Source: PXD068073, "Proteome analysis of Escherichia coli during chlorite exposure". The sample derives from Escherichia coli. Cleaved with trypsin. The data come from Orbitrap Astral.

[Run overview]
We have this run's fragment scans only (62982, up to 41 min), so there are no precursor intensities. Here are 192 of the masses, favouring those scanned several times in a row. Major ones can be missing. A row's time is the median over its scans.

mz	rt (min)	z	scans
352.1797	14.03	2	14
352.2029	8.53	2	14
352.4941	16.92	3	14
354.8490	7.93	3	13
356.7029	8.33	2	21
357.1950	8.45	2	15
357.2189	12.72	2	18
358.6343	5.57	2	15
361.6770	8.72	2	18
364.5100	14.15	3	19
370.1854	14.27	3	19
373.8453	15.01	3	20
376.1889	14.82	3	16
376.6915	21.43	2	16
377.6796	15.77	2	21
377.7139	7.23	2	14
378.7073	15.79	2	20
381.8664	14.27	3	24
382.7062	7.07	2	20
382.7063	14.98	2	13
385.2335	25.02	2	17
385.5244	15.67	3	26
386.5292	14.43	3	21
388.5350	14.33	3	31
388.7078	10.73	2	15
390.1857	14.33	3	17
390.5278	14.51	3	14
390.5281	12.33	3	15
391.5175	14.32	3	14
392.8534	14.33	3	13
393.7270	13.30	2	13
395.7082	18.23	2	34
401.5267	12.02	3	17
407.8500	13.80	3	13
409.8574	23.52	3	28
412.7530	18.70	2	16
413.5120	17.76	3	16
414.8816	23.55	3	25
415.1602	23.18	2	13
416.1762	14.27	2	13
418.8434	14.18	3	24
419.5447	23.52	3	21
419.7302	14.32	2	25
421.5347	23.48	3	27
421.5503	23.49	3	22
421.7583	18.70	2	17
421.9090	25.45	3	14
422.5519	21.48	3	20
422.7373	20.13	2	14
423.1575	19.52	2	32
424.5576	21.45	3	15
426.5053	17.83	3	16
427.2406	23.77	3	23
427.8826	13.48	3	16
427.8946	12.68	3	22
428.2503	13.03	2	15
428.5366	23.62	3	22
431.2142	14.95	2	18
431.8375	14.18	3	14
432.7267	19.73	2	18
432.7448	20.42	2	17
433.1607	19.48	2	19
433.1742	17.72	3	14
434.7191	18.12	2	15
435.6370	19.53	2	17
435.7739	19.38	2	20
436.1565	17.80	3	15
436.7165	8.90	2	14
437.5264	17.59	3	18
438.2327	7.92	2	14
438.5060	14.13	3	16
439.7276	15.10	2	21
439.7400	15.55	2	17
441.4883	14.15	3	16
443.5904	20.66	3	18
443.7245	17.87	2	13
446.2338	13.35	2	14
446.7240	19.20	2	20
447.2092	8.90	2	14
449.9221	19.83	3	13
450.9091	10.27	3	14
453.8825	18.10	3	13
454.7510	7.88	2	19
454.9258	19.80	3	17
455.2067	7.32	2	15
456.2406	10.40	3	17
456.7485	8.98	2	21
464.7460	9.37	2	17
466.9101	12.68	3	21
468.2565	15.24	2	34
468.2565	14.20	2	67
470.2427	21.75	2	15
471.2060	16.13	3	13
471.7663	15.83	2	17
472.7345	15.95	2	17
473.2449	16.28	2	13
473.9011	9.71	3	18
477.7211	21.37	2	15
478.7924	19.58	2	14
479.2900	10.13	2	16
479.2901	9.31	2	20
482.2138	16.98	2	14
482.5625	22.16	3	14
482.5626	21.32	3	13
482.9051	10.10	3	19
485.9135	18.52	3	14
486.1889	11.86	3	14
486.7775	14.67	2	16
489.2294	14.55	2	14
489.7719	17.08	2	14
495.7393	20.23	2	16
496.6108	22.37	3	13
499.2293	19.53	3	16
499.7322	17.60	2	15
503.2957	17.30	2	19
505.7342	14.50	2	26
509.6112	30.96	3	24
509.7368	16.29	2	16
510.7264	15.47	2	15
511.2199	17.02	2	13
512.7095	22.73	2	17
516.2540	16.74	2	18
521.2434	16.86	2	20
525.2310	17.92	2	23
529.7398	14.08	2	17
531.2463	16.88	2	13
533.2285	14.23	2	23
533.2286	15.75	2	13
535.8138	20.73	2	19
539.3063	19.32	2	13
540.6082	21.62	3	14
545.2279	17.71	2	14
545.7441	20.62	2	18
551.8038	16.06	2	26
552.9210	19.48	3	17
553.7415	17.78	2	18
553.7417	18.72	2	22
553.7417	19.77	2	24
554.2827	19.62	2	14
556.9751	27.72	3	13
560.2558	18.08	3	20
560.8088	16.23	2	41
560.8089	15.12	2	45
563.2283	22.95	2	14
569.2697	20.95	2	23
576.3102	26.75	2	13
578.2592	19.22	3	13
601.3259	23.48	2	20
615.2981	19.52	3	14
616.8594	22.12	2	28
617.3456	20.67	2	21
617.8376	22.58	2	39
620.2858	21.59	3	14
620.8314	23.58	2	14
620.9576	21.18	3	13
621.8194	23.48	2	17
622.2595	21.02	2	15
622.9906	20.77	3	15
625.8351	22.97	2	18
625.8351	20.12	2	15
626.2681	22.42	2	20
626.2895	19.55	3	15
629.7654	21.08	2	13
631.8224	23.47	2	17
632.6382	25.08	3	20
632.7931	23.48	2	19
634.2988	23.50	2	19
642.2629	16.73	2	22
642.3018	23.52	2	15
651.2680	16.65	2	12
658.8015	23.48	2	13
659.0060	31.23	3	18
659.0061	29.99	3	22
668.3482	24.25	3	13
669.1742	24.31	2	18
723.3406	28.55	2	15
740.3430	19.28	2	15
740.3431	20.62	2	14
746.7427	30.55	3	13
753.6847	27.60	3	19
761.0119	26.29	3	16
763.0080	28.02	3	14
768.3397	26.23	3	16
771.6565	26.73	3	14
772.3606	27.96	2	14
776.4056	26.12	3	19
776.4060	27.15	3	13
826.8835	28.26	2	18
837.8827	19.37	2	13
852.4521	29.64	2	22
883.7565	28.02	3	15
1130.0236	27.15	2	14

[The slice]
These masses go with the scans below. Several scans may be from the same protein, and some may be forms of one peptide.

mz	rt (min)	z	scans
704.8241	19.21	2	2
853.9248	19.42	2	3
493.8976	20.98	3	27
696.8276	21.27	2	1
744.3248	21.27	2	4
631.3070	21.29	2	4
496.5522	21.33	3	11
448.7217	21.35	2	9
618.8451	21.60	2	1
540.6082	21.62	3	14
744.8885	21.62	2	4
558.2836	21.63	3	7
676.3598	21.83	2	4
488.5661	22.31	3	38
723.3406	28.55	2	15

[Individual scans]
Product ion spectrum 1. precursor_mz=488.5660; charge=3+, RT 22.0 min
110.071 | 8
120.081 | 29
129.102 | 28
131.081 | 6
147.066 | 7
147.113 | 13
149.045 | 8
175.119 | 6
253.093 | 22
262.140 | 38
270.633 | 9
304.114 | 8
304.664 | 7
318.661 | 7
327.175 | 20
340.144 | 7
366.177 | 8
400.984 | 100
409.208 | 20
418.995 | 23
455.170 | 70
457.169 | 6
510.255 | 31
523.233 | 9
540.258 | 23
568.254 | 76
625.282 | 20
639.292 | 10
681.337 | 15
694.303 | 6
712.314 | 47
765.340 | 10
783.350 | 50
Leading candidate: AMHDIIASDTFDK 0.99
Source protein: Periplasmic chaperone Spy (spy, P77754)
Annotation: 110.071 (H immonium), 120.081 (F immonium), 129.102 (y1-H2O), 147.113 (y1), 253.093 (internal HD), 262.140 (y2), 304.114 (internal SDT), 340.144 (b3), 366.177 (internal HDI), 409.208 (y3), 455.170 (b4), 510.255 (y4), 540.258 (a5), 568.254 (b5), 625.282 (y5), 681.337 (b6), 694.303 (y6-H2O), 712.314 (y6), 765.340 (y7-H2O), 783.350 (y7)

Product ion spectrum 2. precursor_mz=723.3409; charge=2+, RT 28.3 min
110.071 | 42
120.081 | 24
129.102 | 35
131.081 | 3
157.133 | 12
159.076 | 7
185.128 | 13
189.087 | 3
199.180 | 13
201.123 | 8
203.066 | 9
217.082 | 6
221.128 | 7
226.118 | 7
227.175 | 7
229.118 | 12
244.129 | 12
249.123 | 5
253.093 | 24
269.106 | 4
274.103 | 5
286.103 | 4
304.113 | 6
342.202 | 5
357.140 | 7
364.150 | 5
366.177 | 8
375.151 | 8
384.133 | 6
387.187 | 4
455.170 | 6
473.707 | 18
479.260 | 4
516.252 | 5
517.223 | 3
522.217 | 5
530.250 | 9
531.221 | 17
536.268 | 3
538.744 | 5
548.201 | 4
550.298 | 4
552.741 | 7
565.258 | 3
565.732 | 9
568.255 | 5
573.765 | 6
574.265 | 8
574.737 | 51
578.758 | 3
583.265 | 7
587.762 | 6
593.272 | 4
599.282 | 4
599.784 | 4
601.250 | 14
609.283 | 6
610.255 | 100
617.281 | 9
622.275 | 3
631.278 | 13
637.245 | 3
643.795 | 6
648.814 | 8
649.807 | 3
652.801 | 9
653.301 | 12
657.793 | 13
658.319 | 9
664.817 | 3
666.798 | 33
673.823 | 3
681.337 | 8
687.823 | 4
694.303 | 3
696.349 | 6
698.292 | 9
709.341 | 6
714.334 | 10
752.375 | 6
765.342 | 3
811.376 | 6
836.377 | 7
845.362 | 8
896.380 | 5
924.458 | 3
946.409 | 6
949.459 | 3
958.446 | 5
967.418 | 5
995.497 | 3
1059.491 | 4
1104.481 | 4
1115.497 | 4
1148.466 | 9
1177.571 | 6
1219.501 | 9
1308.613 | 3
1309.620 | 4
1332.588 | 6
Leading candidate: no peptide assigned

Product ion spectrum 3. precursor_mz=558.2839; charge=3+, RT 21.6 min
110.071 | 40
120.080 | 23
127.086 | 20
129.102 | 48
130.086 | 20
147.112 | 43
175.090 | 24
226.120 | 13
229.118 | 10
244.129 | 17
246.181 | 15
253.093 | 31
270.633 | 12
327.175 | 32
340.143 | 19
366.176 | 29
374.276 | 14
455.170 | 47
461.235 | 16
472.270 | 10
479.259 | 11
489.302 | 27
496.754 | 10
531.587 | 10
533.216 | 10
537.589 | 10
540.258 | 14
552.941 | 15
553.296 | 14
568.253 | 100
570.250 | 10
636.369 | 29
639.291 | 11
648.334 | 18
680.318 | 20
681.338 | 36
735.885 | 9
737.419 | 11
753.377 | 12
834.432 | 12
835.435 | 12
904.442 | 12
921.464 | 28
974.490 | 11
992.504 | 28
Against scan 1, the neutral mass is about 209.15 Da heavier. The peaks in common include scan 1's b3, b4, b5, b6 and y1. Shifted by that mass: that scan's y5 to 834.432 (y7 here), y6 to 921.464 (y8 here), y7 to 992.504 (y9 here).
Leading candidate: AMHDIIASD[Dehydrated]TFDKVK 0.65; or AMHDIIAS[Dehydrated]DTFDKVK 0.20
Too few site-determining ions to place the modification firmly.
Source protein: Periplasmic chaperone Spy (spy, P77754)
Annotation, taking the likeliest candidate: 110.071 (H immonium), 120.080 (F immonium), 129.102 (y1-H2O), 130.086 (y1-NH3), 147.112 (y1), 175.090 (a2), 229.118 (internal DI), 244.129 (internal DK), 246.181 (y2), 253.093 (internal HD), 340.143 (b3), 366.176 (internal HDI), 374.276 (y3), 455.170 (b4), 461.235 (y8²⁺), 472.270 (y4-NH3), 479.259 (internal HDII), 489.302 (y4), 496.754 (y9²⁺), 540.258 (a5), 553.296 (y10²⁺), 568.253 (b5), 636.369 (y5), 681.338 (b6), 735.885 (y13²⁺), 737.419 (y6), 834.432 (y7), 835.435 (y7 13C), 904.442 (y8-NH3), 921.464 (y8), 974.490 (y9-H2O), 992.504 (y9)

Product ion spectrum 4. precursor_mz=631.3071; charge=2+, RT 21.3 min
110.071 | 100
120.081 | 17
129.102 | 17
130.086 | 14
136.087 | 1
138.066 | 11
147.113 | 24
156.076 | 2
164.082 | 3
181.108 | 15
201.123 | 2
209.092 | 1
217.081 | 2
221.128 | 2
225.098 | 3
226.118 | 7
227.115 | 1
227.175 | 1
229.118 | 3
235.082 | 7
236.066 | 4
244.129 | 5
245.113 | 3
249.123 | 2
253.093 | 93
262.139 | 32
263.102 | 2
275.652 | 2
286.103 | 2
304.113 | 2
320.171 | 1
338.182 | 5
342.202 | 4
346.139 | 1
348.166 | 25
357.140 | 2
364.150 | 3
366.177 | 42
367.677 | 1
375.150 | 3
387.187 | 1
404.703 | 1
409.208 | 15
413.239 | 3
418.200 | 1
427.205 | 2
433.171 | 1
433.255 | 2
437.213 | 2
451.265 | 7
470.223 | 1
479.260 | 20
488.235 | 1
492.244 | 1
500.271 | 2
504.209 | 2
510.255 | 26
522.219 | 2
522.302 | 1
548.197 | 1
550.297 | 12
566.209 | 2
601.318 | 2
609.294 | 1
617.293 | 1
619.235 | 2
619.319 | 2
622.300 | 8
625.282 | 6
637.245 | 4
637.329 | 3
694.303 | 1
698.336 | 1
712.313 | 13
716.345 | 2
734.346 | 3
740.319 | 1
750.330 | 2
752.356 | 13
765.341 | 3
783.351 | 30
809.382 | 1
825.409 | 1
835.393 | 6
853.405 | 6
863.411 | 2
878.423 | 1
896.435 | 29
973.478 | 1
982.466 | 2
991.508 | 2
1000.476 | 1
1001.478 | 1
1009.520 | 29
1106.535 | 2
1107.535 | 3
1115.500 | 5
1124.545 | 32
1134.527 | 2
Compared with scan 1, this peptide measures about 202.08 Da lighter. Recurring here: that scan's y1, y2, y3, y4, y5, y6 and y7. Moved by the same mass: scan 1's b4 to 253.093 (b2 here), b5 to 366.177 (b3 here), b6 to 479.260 (b4 here).
Leading candidate: HDIIASDTFDK 0.99
Source protein: Periplasmic chaperone Spy (spy, P77754)
Annotation: 110.071 (H immonium), 120.081 (F immonium), 129.102 (y1-H2O), 130.086 (y1-NH3), 147.113 (y1), 201.123 (internal DI-CO), 217.081 (internal DT), 221.128 (internal TF-CO), 225.098 (a2), 227.175 (internal II), 229.118 (internal DI), 235.082 (b2-H2O), 244.129 (y2-H2O), 245.113 (y2-NH3), 249.123 (internal TF), 253.093 (b2), 262.139 (y2), 263.102 (internal FD), 275.652 (b5²⁺), 286.103 (internal SDT-H2O), 304.113 (internal SDT), 338.182 (a3), 342.202 (internal DII), 346.139 (internal DTF-H2O), 348.166 (b3-H2O), 364.150 (internal DTF), 366.177 (b3), 367.677 (b7-H2O²⁺), 375.150 (internal ASDT), 387.187 (internal IASD), 409.208 (y3), 413.239 (internal DIIA), 418.200 (b8-H2O²⁺), 427.205 (b8²⁺), 451.265 (a4), 479.260 (b4), 492.244 (y4-H2O), 510.255 (y4), 522.302 (a5), 550.297 (b5), 619.319 (b6-H2O), 622.300 (precursor-H2O²⁺), 625.282 (y5), 637.329 (b6), 694.303 (y6-H2O), 712.313 (y6), 734.346 (b7-H2O), 752.356 (b7), 765.341 (y7-H2O), 783.351 (y7), 825.409 (a8), 835.393 (b8-H2O), 853.405 (b8), 878.423 (y8-H2O), 896.435 (y8), 982.466 (b9-H2O), 991.508 (y9-H2O), 1000.476 (b9), 1001.478 (b9 13C), 1009.520 (y9), 1106.535 (y10-H2O), 1107.535 (y10-H2O 13C), 1115.500 (b10), 1124.545 (y10)

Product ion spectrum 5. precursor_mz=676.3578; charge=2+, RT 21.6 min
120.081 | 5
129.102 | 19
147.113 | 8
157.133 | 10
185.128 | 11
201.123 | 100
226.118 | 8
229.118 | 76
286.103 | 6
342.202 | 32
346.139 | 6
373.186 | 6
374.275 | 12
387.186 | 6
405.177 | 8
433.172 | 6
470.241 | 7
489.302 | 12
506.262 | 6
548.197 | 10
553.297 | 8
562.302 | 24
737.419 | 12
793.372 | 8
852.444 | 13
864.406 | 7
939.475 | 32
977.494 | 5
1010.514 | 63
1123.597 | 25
Leading candidate: DIIASDTFDKVK 0.99
Source protein: Periplasmic chaperone Spy (spy, P77754)
Annotation: 120.081 (F immonium), 129.102 (y1-H2O), 147.113 (y1), 157.133 (internal IA-CO), 185.128 (internal IA), 201.123 (a2), 229.118 (b2), 342.202 (b3), 374.275 (y3), 387.186 (internal IASD), 470.241 (y8²⁺), 489.302 (y4), 553.297 (y10-H2O²⁺), 562.302 (y10²⁺), 737.419 (y6), 852.444 (y7), 939.475 (y8), 1010.514 (y9), 1123.597 (y10)

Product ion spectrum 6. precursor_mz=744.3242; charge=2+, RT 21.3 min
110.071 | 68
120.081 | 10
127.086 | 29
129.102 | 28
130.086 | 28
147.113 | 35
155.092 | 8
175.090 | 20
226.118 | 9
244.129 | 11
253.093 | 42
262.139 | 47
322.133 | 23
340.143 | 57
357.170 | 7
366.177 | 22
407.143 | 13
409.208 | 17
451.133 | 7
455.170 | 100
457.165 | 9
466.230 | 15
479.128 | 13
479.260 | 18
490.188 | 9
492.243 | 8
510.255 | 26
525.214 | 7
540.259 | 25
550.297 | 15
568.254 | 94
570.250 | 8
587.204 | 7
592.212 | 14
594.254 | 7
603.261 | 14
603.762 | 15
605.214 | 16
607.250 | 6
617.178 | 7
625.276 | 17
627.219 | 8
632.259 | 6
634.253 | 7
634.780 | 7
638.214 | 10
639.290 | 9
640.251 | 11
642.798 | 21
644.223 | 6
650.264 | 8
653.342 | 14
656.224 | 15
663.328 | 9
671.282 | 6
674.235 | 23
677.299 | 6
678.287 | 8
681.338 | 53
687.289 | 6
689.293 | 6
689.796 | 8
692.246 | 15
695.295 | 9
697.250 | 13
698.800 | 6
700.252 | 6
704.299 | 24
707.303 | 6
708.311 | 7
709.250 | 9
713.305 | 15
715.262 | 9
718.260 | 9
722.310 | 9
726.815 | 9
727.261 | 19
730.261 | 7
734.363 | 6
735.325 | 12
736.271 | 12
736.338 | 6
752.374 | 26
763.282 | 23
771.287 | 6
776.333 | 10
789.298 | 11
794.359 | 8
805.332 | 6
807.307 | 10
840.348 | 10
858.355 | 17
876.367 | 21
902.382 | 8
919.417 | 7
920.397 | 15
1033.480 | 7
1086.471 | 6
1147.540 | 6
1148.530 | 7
Relative to scan 1, the neutral mass is about 23.96 Da heavier. The peaks in common include scan 1's b3, b4, b5, b6, y1, y2, y3 and y4. Moved by the same mass: that scan's y6 to 736.271, y7 to 807.307.
Leading candidate: AMHDIIASDTFDK and an aluminium ion in place of three protons (+23.958 Da), position not fixed by the fragments 0.90
Source protein: Periplasmic chaperone Spy (spy, P77754)
Annotation: 110.071 (H immonium), 120.081 (F immonium), 129.102 (y1-H2O), 130.086 (y1-NH3), 147.113 (y1), 175.090 (a2), 244.129 (y2-H2O), 253.093 (internal HD), 262.139 (y2), 322.133 (b3-H2O), 340.143 (b3), 366.177 (internal HDI), 409.208 (y3), 455.170 (b4), 479.260 (internal HDII), 492.243 (y4-H2O), 510.255 (y4), 540.259 (a5), 568.254 (b5), 653.342 (a6), 663.328 (b6-H2O), 681.338 (b6), 718.260 (y6-H2O), 734.363 (b7-H2O), 735.325 (precursor-H2O²⁺), 736.271 (y6), 752.374 (b7), 789.298 (y7-H2O), 807.307 (y7), 902.382 (y8-H2O), 920.397 (y8), 1033.480 (y9)

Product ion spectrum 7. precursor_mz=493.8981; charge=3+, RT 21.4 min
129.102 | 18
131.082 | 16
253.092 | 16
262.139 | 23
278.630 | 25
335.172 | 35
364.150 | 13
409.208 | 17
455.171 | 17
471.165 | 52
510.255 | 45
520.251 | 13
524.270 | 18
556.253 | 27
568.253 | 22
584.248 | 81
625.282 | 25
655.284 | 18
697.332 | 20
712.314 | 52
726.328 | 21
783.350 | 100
Relative to scan 1, this peptide measures about 16.00 Da heavier. Recurring here: scan 1's y2, y3, y4, y5, y6 and y7. Moved by the same mass: scan 1's b4 to 471.165, b5 to 584.248, b6 to 697.332.
Leading candidate: AM[Oxidation]HDIIASDTFDK 0.98
Source protein: Periplasmic chaperone Spy (spy, P77754)
Annotation: 129.102 (y1-H2O), 253.092 (internal HD), 262.139 (y2), 364.150 (internal DTF), 409.208 (y3), 471.165 (b4), 510.255 (y4), 520.251 (b5-CH4SO), 556.253 (a5), 584.248 (b5), 625.282 (y5), 697.332 (b6), 712.314 (y6), 783.350 (y7)

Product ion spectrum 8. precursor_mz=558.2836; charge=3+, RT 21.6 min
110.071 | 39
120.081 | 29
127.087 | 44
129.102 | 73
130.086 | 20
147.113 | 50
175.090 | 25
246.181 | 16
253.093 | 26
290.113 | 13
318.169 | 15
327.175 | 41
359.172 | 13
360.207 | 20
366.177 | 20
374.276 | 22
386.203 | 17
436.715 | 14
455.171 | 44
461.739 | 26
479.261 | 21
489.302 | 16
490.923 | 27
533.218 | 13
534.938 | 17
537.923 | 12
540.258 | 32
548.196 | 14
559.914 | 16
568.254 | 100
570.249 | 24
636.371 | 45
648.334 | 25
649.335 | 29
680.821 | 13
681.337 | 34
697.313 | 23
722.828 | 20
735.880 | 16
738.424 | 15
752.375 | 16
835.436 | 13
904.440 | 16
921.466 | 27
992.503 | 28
Against scan 1, the neutral mass is about 209.15 Da heavier. Shared peaks include that scan's b4, b5, b6 and y1. Shifted by that mass: scan 1's y6 to 921.466 (y8 here), y7 to 992.503 (y9 here).
Leading candidate: AMHDIIASDT[Dehydrated]FDKVK 0.70; or AMHDIIAS[Dehydrated]DTFDKVK 0.10; or AMHDIIASD[Dehydrated]TFDKVK 0.10
Too few site-determining ions to place the modification firmly.
Source protein: Periplasmic chaperone Spy (spy, P77754)
Annotation, taking the likeliest candidate: 110.071 (H immonium), 120.081 (F immonium), 129.102 (y1-H2O), 130.086 (y1-NH3), 147.113 (y1), 175.090 (a2), 246.181 (y2), 253.093 (internal HD), 360.207 (y6²⁺), 366.177 (internal HDI), 374.276 (y3), 455.171 (b4), 479.261 (internal HDII), 489.302 (y4), 490.923 (y13³⁺), 540.258 (a5), 568.254 (b5), 636.371 (y5), 681.337 (b6), 735.880 (y13²⁺), 752.375 (b7), 904.440 (y8-NH3), 921.466 (y8), 992.503 (y9)

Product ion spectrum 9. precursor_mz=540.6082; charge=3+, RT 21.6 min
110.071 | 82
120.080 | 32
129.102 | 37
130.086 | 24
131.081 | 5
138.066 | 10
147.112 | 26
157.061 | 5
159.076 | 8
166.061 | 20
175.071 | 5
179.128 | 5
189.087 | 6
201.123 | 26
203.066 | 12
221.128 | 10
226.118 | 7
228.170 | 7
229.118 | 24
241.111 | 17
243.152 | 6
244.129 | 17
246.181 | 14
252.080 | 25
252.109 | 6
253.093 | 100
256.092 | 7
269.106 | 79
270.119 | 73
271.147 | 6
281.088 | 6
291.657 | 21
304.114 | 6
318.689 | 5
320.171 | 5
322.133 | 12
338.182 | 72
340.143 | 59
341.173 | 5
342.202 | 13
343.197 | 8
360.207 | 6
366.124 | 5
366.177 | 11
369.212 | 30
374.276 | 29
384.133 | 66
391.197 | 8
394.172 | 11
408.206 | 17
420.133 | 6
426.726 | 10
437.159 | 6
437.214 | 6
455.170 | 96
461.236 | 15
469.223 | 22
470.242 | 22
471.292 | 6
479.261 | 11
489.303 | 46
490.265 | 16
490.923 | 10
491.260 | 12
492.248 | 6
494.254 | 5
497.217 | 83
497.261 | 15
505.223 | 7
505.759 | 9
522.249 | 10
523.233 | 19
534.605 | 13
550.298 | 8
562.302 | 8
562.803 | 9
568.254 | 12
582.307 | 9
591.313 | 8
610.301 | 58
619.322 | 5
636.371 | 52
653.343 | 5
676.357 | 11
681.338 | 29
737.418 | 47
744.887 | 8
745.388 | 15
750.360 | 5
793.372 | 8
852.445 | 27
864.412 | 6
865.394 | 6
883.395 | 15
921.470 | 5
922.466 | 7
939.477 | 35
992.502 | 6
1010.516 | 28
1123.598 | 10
Against scan 5, the neutral mass is about 268.10 Da heavier. Recurring here: scan 5's y4, y6, y7, y8, y8²⁺, y9, y10 and y10²⁺. Shifted by that mass: that scan's b2 to 497.217 (b4 here), b3 to 610.301 (b5 here).
Leading candidate: MHDIIASDTFDKVK 0.99
Source protein: Periplasmic chaperone Spy (spy, P77754)
Annotation: 110.071 (H immonium), 120.080 (F immonium), 129.102 (y1-H2O), 130.086 (y1-NH3), 131.081 (internal AS-CO), 147.112 (y1), 159.076 (internal AS), 175.071 (internal SD-CO), 179.128 (y3-NH3²⁺), 201.123 (internal DI-CO), 203.066 (internal SD), 228.170 (y2-H2O), 229.118 (internal DI), 241.111 (a2), 244.129 (internal DK), 246.181 (y2), 253.093 (internal HD), 269.106 (b2), 304.114 (internal SDT), 318.689 (y5²⁺), 341.173 (b6²⁺), 342.202 (internal DII), 343.197 (internal DKV), 360.207 (y6-H2O²⁺), 366.124 (b3-H2O), 366.177 (internal HDI), 369.212 (y6²⁺), 374.276 (y3), 384.133 (b3), 391.197 (internal FDK), 426.726 (y7²⁺), 461.236 (y8-H2O²⁺), 469.223 (a4), 470.242 (y8²⁺), 471.292 (y4-H2O), 479.261 (internal HDII), 489.303 (y4), 490.265 (internal FDKV), 492.248 (internal TFDK), 497.217 (b4), 505.759 (y9²⁺), 534.605 (precursor-H2O³⁺), 562.302 (y10²⁺), 562.803 (y10²⁺ 13C), 582.307 (a5), 610.301 (b5), 636.371 (y5), 653.343 (a6), 676.357 (y12²⁺), 681.338 (b6), 737.418 (y6), 744.887 (y13²⁺), 750.360 (b7-H2O), 852.445 (y7), 883.395 (b8), 921.470 (y8-H2O), 939.477 (y8), 992.502 (y9-H2O), 1010.516 (y9), 1123.598 (y10)

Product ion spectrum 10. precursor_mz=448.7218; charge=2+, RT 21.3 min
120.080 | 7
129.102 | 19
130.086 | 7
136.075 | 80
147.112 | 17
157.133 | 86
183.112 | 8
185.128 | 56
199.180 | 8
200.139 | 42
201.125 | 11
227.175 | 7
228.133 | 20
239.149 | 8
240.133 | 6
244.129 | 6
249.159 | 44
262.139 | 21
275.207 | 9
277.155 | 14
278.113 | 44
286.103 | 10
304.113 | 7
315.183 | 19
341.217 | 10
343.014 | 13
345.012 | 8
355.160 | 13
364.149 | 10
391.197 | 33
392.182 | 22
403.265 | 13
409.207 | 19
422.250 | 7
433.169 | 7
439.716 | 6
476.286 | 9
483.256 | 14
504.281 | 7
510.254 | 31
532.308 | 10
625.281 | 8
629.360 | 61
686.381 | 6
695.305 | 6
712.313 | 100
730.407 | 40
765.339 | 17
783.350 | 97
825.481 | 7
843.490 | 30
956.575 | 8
Relative to scan 4, this peptide measures about 365.17 Da lighter. Shared peaks include that scan's y1, y2, y3, y4, y5, y6 and y7. Shifted by that mass: that scan's b5 to 185.128 (b2 here).
Leading candidate: IASDTFDK 0.99
Source protein: Periplasmic chaperone Spy (spy, P77754)
Annotation: 120.080 (F immonium), 129.102 (y1-H2O), 130.086 (y1-NH3), 147.112 (y1), 157.133 (a2), 185.128 (b2), 244.129 (y2-H2O), 262.139 (y2), 286.103 (internal SDT-H2O), 304.113 (internal SDT), 364.149 (internal DTF), 391.197 (y3-H2O), 392.182 (y7²⁺), 409.207 (y3), 439.716 (precursor-H2O²⁺), 510.254 (y4), 625.281 (y5), 712.313 (y6), 765.339 (y7-H2O), 783.350 (y7)

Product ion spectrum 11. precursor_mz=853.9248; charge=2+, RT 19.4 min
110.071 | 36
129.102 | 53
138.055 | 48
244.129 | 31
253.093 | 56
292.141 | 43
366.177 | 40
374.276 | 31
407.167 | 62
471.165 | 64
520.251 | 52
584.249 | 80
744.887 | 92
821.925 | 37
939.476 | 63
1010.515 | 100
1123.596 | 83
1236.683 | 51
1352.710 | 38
Against scan 7, the neutral mass is about 227.16 Da heavier. Recurring here: scan 7's b4 and b5. Moved by the same mass: scan 7's y6 to 939.476 (y8 here), y7 to 1010.515 (y9 here).
Leading candidate: AM[Oxidation]HDIIASDTFDKVK 0.90
Source protein: Periplasmic chaperone Spy (spy, P77754)
Annotation: 110.071 (H immonium), 129.102 (y1-H2O), 244.129 (internal DK), 253.093 (internal HD), 292.141 (b3-CH4SO), 366.177 (internal HDI), 374.276 (y3), 407.167 (b4-CH4SO), 471.165 (b4), 520.251 (b5-CH4SO), 584.249 (b5), 744.887 (y13²⁺), 821.925 (precursor-CH4SO²⁺), 939.476 (y8), 1010.515 (y9), 1123.596 (y10), 1236.683 (y11)

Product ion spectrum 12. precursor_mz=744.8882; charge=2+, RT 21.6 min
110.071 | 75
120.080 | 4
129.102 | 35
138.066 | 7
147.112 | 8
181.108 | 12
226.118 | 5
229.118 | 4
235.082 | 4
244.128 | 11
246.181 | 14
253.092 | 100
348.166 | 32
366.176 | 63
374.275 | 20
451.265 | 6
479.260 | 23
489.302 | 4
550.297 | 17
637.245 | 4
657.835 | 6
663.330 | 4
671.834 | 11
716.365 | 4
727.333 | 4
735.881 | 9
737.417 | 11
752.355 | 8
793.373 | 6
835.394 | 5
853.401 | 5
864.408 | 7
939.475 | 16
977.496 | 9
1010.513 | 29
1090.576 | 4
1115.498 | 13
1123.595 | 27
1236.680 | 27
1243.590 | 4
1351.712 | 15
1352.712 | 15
Compared with scan 9, the neutral mass is about 131.04 Da lighter. Shared peaks include that scan's y1, y2, y3, y4, y6, y8, y9 and y10. Shifted by that mass: that scan's b3 to 253.092 (b2 here), b4 to 366.176 (b3 here), b5 to 479.260 (b4 here), b6 to 550.297 (b5 here), b8 to 752.355 (b7 here).
Leading candidate: HDIIASDTFDKVK 0.99
Source protein: Periplasmic chaperone Spy (spy, P77754)
Annotation: 110.071 (H immonium), 120.080 (F immonium), 129.102 (y1-H2O), 147.112 (y1), 229.118 (internal DI), 235.082 (b2-H2O), 244.128 (internal DK), 246.181 (y2), 253.092 (b2), 348.166 (b3-H2O), 366.176 (b3), 374.275 (y3), 451.265 (a4), 479.260 (b4), 489.302 (y4), 550.297 (b5), 671.834 (b12²⁺), 735.881 (precursor-H2O²⁺), 737.417 (y6), 752.355 (b7), 835.394 (b8-H2O), 853.401 (b8), 939.475 (y8), 1010.513 (y9), 1115.498 (b10), 1123.595 (y10), 1236.680 (y11), 1243.590 (b11), 1351.712 (y12), 1352.712 (y12 13C)

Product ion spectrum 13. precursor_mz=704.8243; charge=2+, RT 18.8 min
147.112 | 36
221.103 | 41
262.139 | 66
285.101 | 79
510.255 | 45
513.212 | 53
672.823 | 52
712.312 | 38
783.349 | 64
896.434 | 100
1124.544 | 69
Compared with scan 7, the neutral mass is about 71.04 Da lighter. Recurring here: that scan's y2, y4, y6 and y7. Moved by the same mass: scan 7's b5 to 513.212 (b4 here).
Leading candidate: M[Oxidation]HDIIASDTFDK 0.98
Source protein: Periplasmic chaperone Spy (spy, P77754)
Annotation: 147.112 (y1), 221.103 (b2-CH4SO), 262.139 (y2), 285.101 (b2), 510.255 (y4), 513.212 (b4), 672.823 (precursor-CH4SO²⁺), 712.312 (y6), 783.349 (y7), 896.434 (y8), 1124.544 (y10)

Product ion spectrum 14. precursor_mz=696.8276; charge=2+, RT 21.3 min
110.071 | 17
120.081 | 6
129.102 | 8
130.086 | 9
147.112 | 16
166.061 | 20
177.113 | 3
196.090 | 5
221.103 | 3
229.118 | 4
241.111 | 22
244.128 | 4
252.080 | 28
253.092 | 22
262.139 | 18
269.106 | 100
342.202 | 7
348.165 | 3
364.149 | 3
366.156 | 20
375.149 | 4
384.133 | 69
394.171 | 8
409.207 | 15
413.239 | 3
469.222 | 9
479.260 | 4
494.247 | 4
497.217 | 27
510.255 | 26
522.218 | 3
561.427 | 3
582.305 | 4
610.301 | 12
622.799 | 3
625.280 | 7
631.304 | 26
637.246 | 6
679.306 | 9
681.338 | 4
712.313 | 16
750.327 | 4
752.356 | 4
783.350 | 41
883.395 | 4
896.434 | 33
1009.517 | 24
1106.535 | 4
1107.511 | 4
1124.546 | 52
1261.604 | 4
Compared with scan 13, the neutral mass is about 15.99 Da lighter. Shared peaks include scan 13's y1, y2, y4, y6, y7, y8 and y10. Moved by the same mass: that scan's b2 to 269.106, b4 to 497.217.
Leading candidate: MHDIIASDTFDK 0.99
Source protein: Periplasmic chaperone Spy (spy, P77754)
Annotation: 110.071 (H immonium), 120.081 (F immonium), 129.102 (y1-H2O), 130.086 (y1-NH3), 147.112 (y1), 229.118 (internal DI), 241.111 (a2), 244.128 (y2-H2O), 253.092 (internal HD), 262.139 (y2), 269.106 (b2), 342.202 (internal DII), 364.149 (internal DTF), 375.149 (internal ASDT), 384.133 (b3), 409.207 (y3), 413.239 (internal DIIA), 469.222 (a4), 479.260 (internal HDII), 497.217 (b4), 510.255 (y4), 582.305 (a5), 610.301 (b5), 625.280 (y5), 631.304 (y11²⁺), 681.338 (b6), 712.313 (y6), 783.350 (y7), 883.395 (b8), 896.434 (y8), 1009.517 (y9), 1106.535 (y10-H2O), 1107.511 (y10-NH3), 1124.546 (y10), 1261.604 (y11)

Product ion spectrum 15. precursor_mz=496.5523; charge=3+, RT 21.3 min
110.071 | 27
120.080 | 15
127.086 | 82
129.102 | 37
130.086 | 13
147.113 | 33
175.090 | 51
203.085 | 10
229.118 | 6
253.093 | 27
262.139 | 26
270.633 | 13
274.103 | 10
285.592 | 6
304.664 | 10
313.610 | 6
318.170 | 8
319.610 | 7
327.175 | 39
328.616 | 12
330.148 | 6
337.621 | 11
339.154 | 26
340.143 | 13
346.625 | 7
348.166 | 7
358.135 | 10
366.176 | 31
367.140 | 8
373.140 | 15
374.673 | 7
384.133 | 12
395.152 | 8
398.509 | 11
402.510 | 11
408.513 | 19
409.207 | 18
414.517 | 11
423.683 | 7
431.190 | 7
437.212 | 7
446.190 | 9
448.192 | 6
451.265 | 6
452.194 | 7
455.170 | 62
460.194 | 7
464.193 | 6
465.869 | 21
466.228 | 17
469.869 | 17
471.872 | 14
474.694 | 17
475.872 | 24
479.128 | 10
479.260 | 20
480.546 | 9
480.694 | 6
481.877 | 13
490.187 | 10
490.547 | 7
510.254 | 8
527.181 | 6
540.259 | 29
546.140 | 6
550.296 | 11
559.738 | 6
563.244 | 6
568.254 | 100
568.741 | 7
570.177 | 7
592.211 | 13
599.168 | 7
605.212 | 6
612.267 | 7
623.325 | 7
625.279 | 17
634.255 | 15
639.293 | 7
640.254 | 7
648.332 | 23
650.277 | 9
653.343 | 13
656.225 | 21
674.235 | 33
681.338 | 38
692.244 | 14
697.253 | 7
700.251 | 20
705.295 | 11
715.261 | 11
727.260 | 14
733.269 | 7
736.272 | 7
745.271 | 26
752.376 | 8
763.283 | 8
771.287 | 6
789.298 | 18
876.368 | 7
Same neutral mass as scan 6, at another charge and at about the same time. The peaks in common include that scan's b5, b6, b7, y1, y2, y3, y4 and y6.
Leading candidate: AMHDIIASDTFDK with an aluminium ion in place of three protons (+23.958 Da) (unlocalised) 0.90
Source protein: Periplasmic chaperone Spy (spy, P77754)
Annotation: 110.071 (H immonium), 120.080 (F immonium), 129.102 (y1-H2O), 130.086 (y1-NH3), 147.113 (y1), 175.090 (a2), 203.085 (b2), 262.139 (y2), 340.143 (b3), 366.176 (internal HDI), 384.133 (internal MHD), 395.152 (y7-H2O²⁺), 409.207 (y3), 455.170 (b4), 479.260 (internal HDII), 480.694 (b9-H2O²⁺), 490.547 (precursor-H2O³⁺), 510.254 (y4), 540.259 (a5), 568.254 (b5), 653.343 (a6), 681.338 (b6), 736.272 (y6), 752.376 (b7), 789.298 (y7-H2O)

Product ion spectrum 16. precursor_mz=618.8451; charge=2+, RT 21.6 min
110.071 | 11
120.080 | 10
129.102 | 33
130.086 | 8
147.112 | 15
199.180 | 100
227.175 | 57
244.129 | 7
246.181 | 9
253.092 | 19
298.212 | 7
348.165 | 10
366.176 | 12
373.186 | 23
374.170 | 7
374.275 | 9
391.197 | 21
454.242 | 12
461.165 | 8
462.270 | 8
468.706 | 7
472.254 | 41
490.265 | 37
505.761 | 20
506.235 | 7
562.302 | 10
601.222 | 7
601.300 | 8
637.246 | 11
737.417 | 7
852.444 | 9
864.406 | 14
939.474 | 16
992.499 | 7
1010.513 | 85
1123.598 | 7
Compared with scan 5, this peptide measures about 115.03 Da lighter. The peaks in common include scan 5's y1, y3, y6, y7, y8, y9, y10 and y10²⁺. Moved by the same mass: scan 5's b3 to 227.175 (b2 here).
Leading candidate: IIASDTFDKVK 0.99
Source protein: Periplasmic chaperone Spy (spy, P77754)
Annotation: 120.080 (F immonium), 129.102 (y1-H2O), 130.086 (y1-NH3), 147.112 (y1), 199.180 (a2), 227.175 (b2), 244.129 (internal DK), 246.181 (y2), 298.212 (b3), 374.275 (y3), 391.197 (internal FDK), 490.265 (internal FDKV), 505.761 (y9²⁺), 562.302 (y10²⁺), 737.417 (y6), 852.444 (y7), 939.474 (y8), 992.499 (y9-H2O), 1010.513 (y9), 1123.598 (y10)

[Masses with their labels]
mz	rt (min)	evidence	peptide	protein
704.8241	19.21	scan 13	M[Oxidation]HDIIASDTFDK	spy
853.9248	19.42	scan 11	AM[Oxidation]HDIIASDTFDKVK	spy
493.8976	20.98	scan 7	AM[Oxidation]HDIIASDTFDK	spy
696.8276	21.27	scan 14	MHDIIASDTFDK	spy
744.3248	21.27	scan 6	AMHDIIASDTFDK with an aluminium ion in place of three protons (+23.958 Da) (unlocalised)	spy
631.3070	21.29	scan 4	HDIIASDTFDK	spy
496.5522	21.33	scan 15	AMHDIIASDTFDK with an aluminium ion in place of three protons (+23.958 Da); the site is not settled	spy
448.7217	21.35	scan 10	IASDTFDK	spy
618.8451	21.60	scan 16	IIASDTFDKVK	spy
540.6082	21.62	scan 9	MHDIIASDTFDKVK	spy
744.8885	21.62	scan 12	HDIIASDTFDKVK	spy
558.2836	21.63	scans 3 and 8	AMHDIIASDT[Dehydrated]FDKVK (site uncertain)	spy
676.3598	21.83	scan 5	DIIASDTFDKVK	spy
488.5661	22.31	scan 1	AMHDIIASDTFDK	spy
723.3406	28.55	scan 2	not assigned	-

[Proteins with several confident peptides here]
- Scans 1, 3, 4, 5, 6, 7, 8, 9, 10, 11, 12, 13, 14, 15 and 16: 9 peptides of Periplasmic chaperone Spy (spy, P77754). These scans cover residues 86-100 of its 161 residues.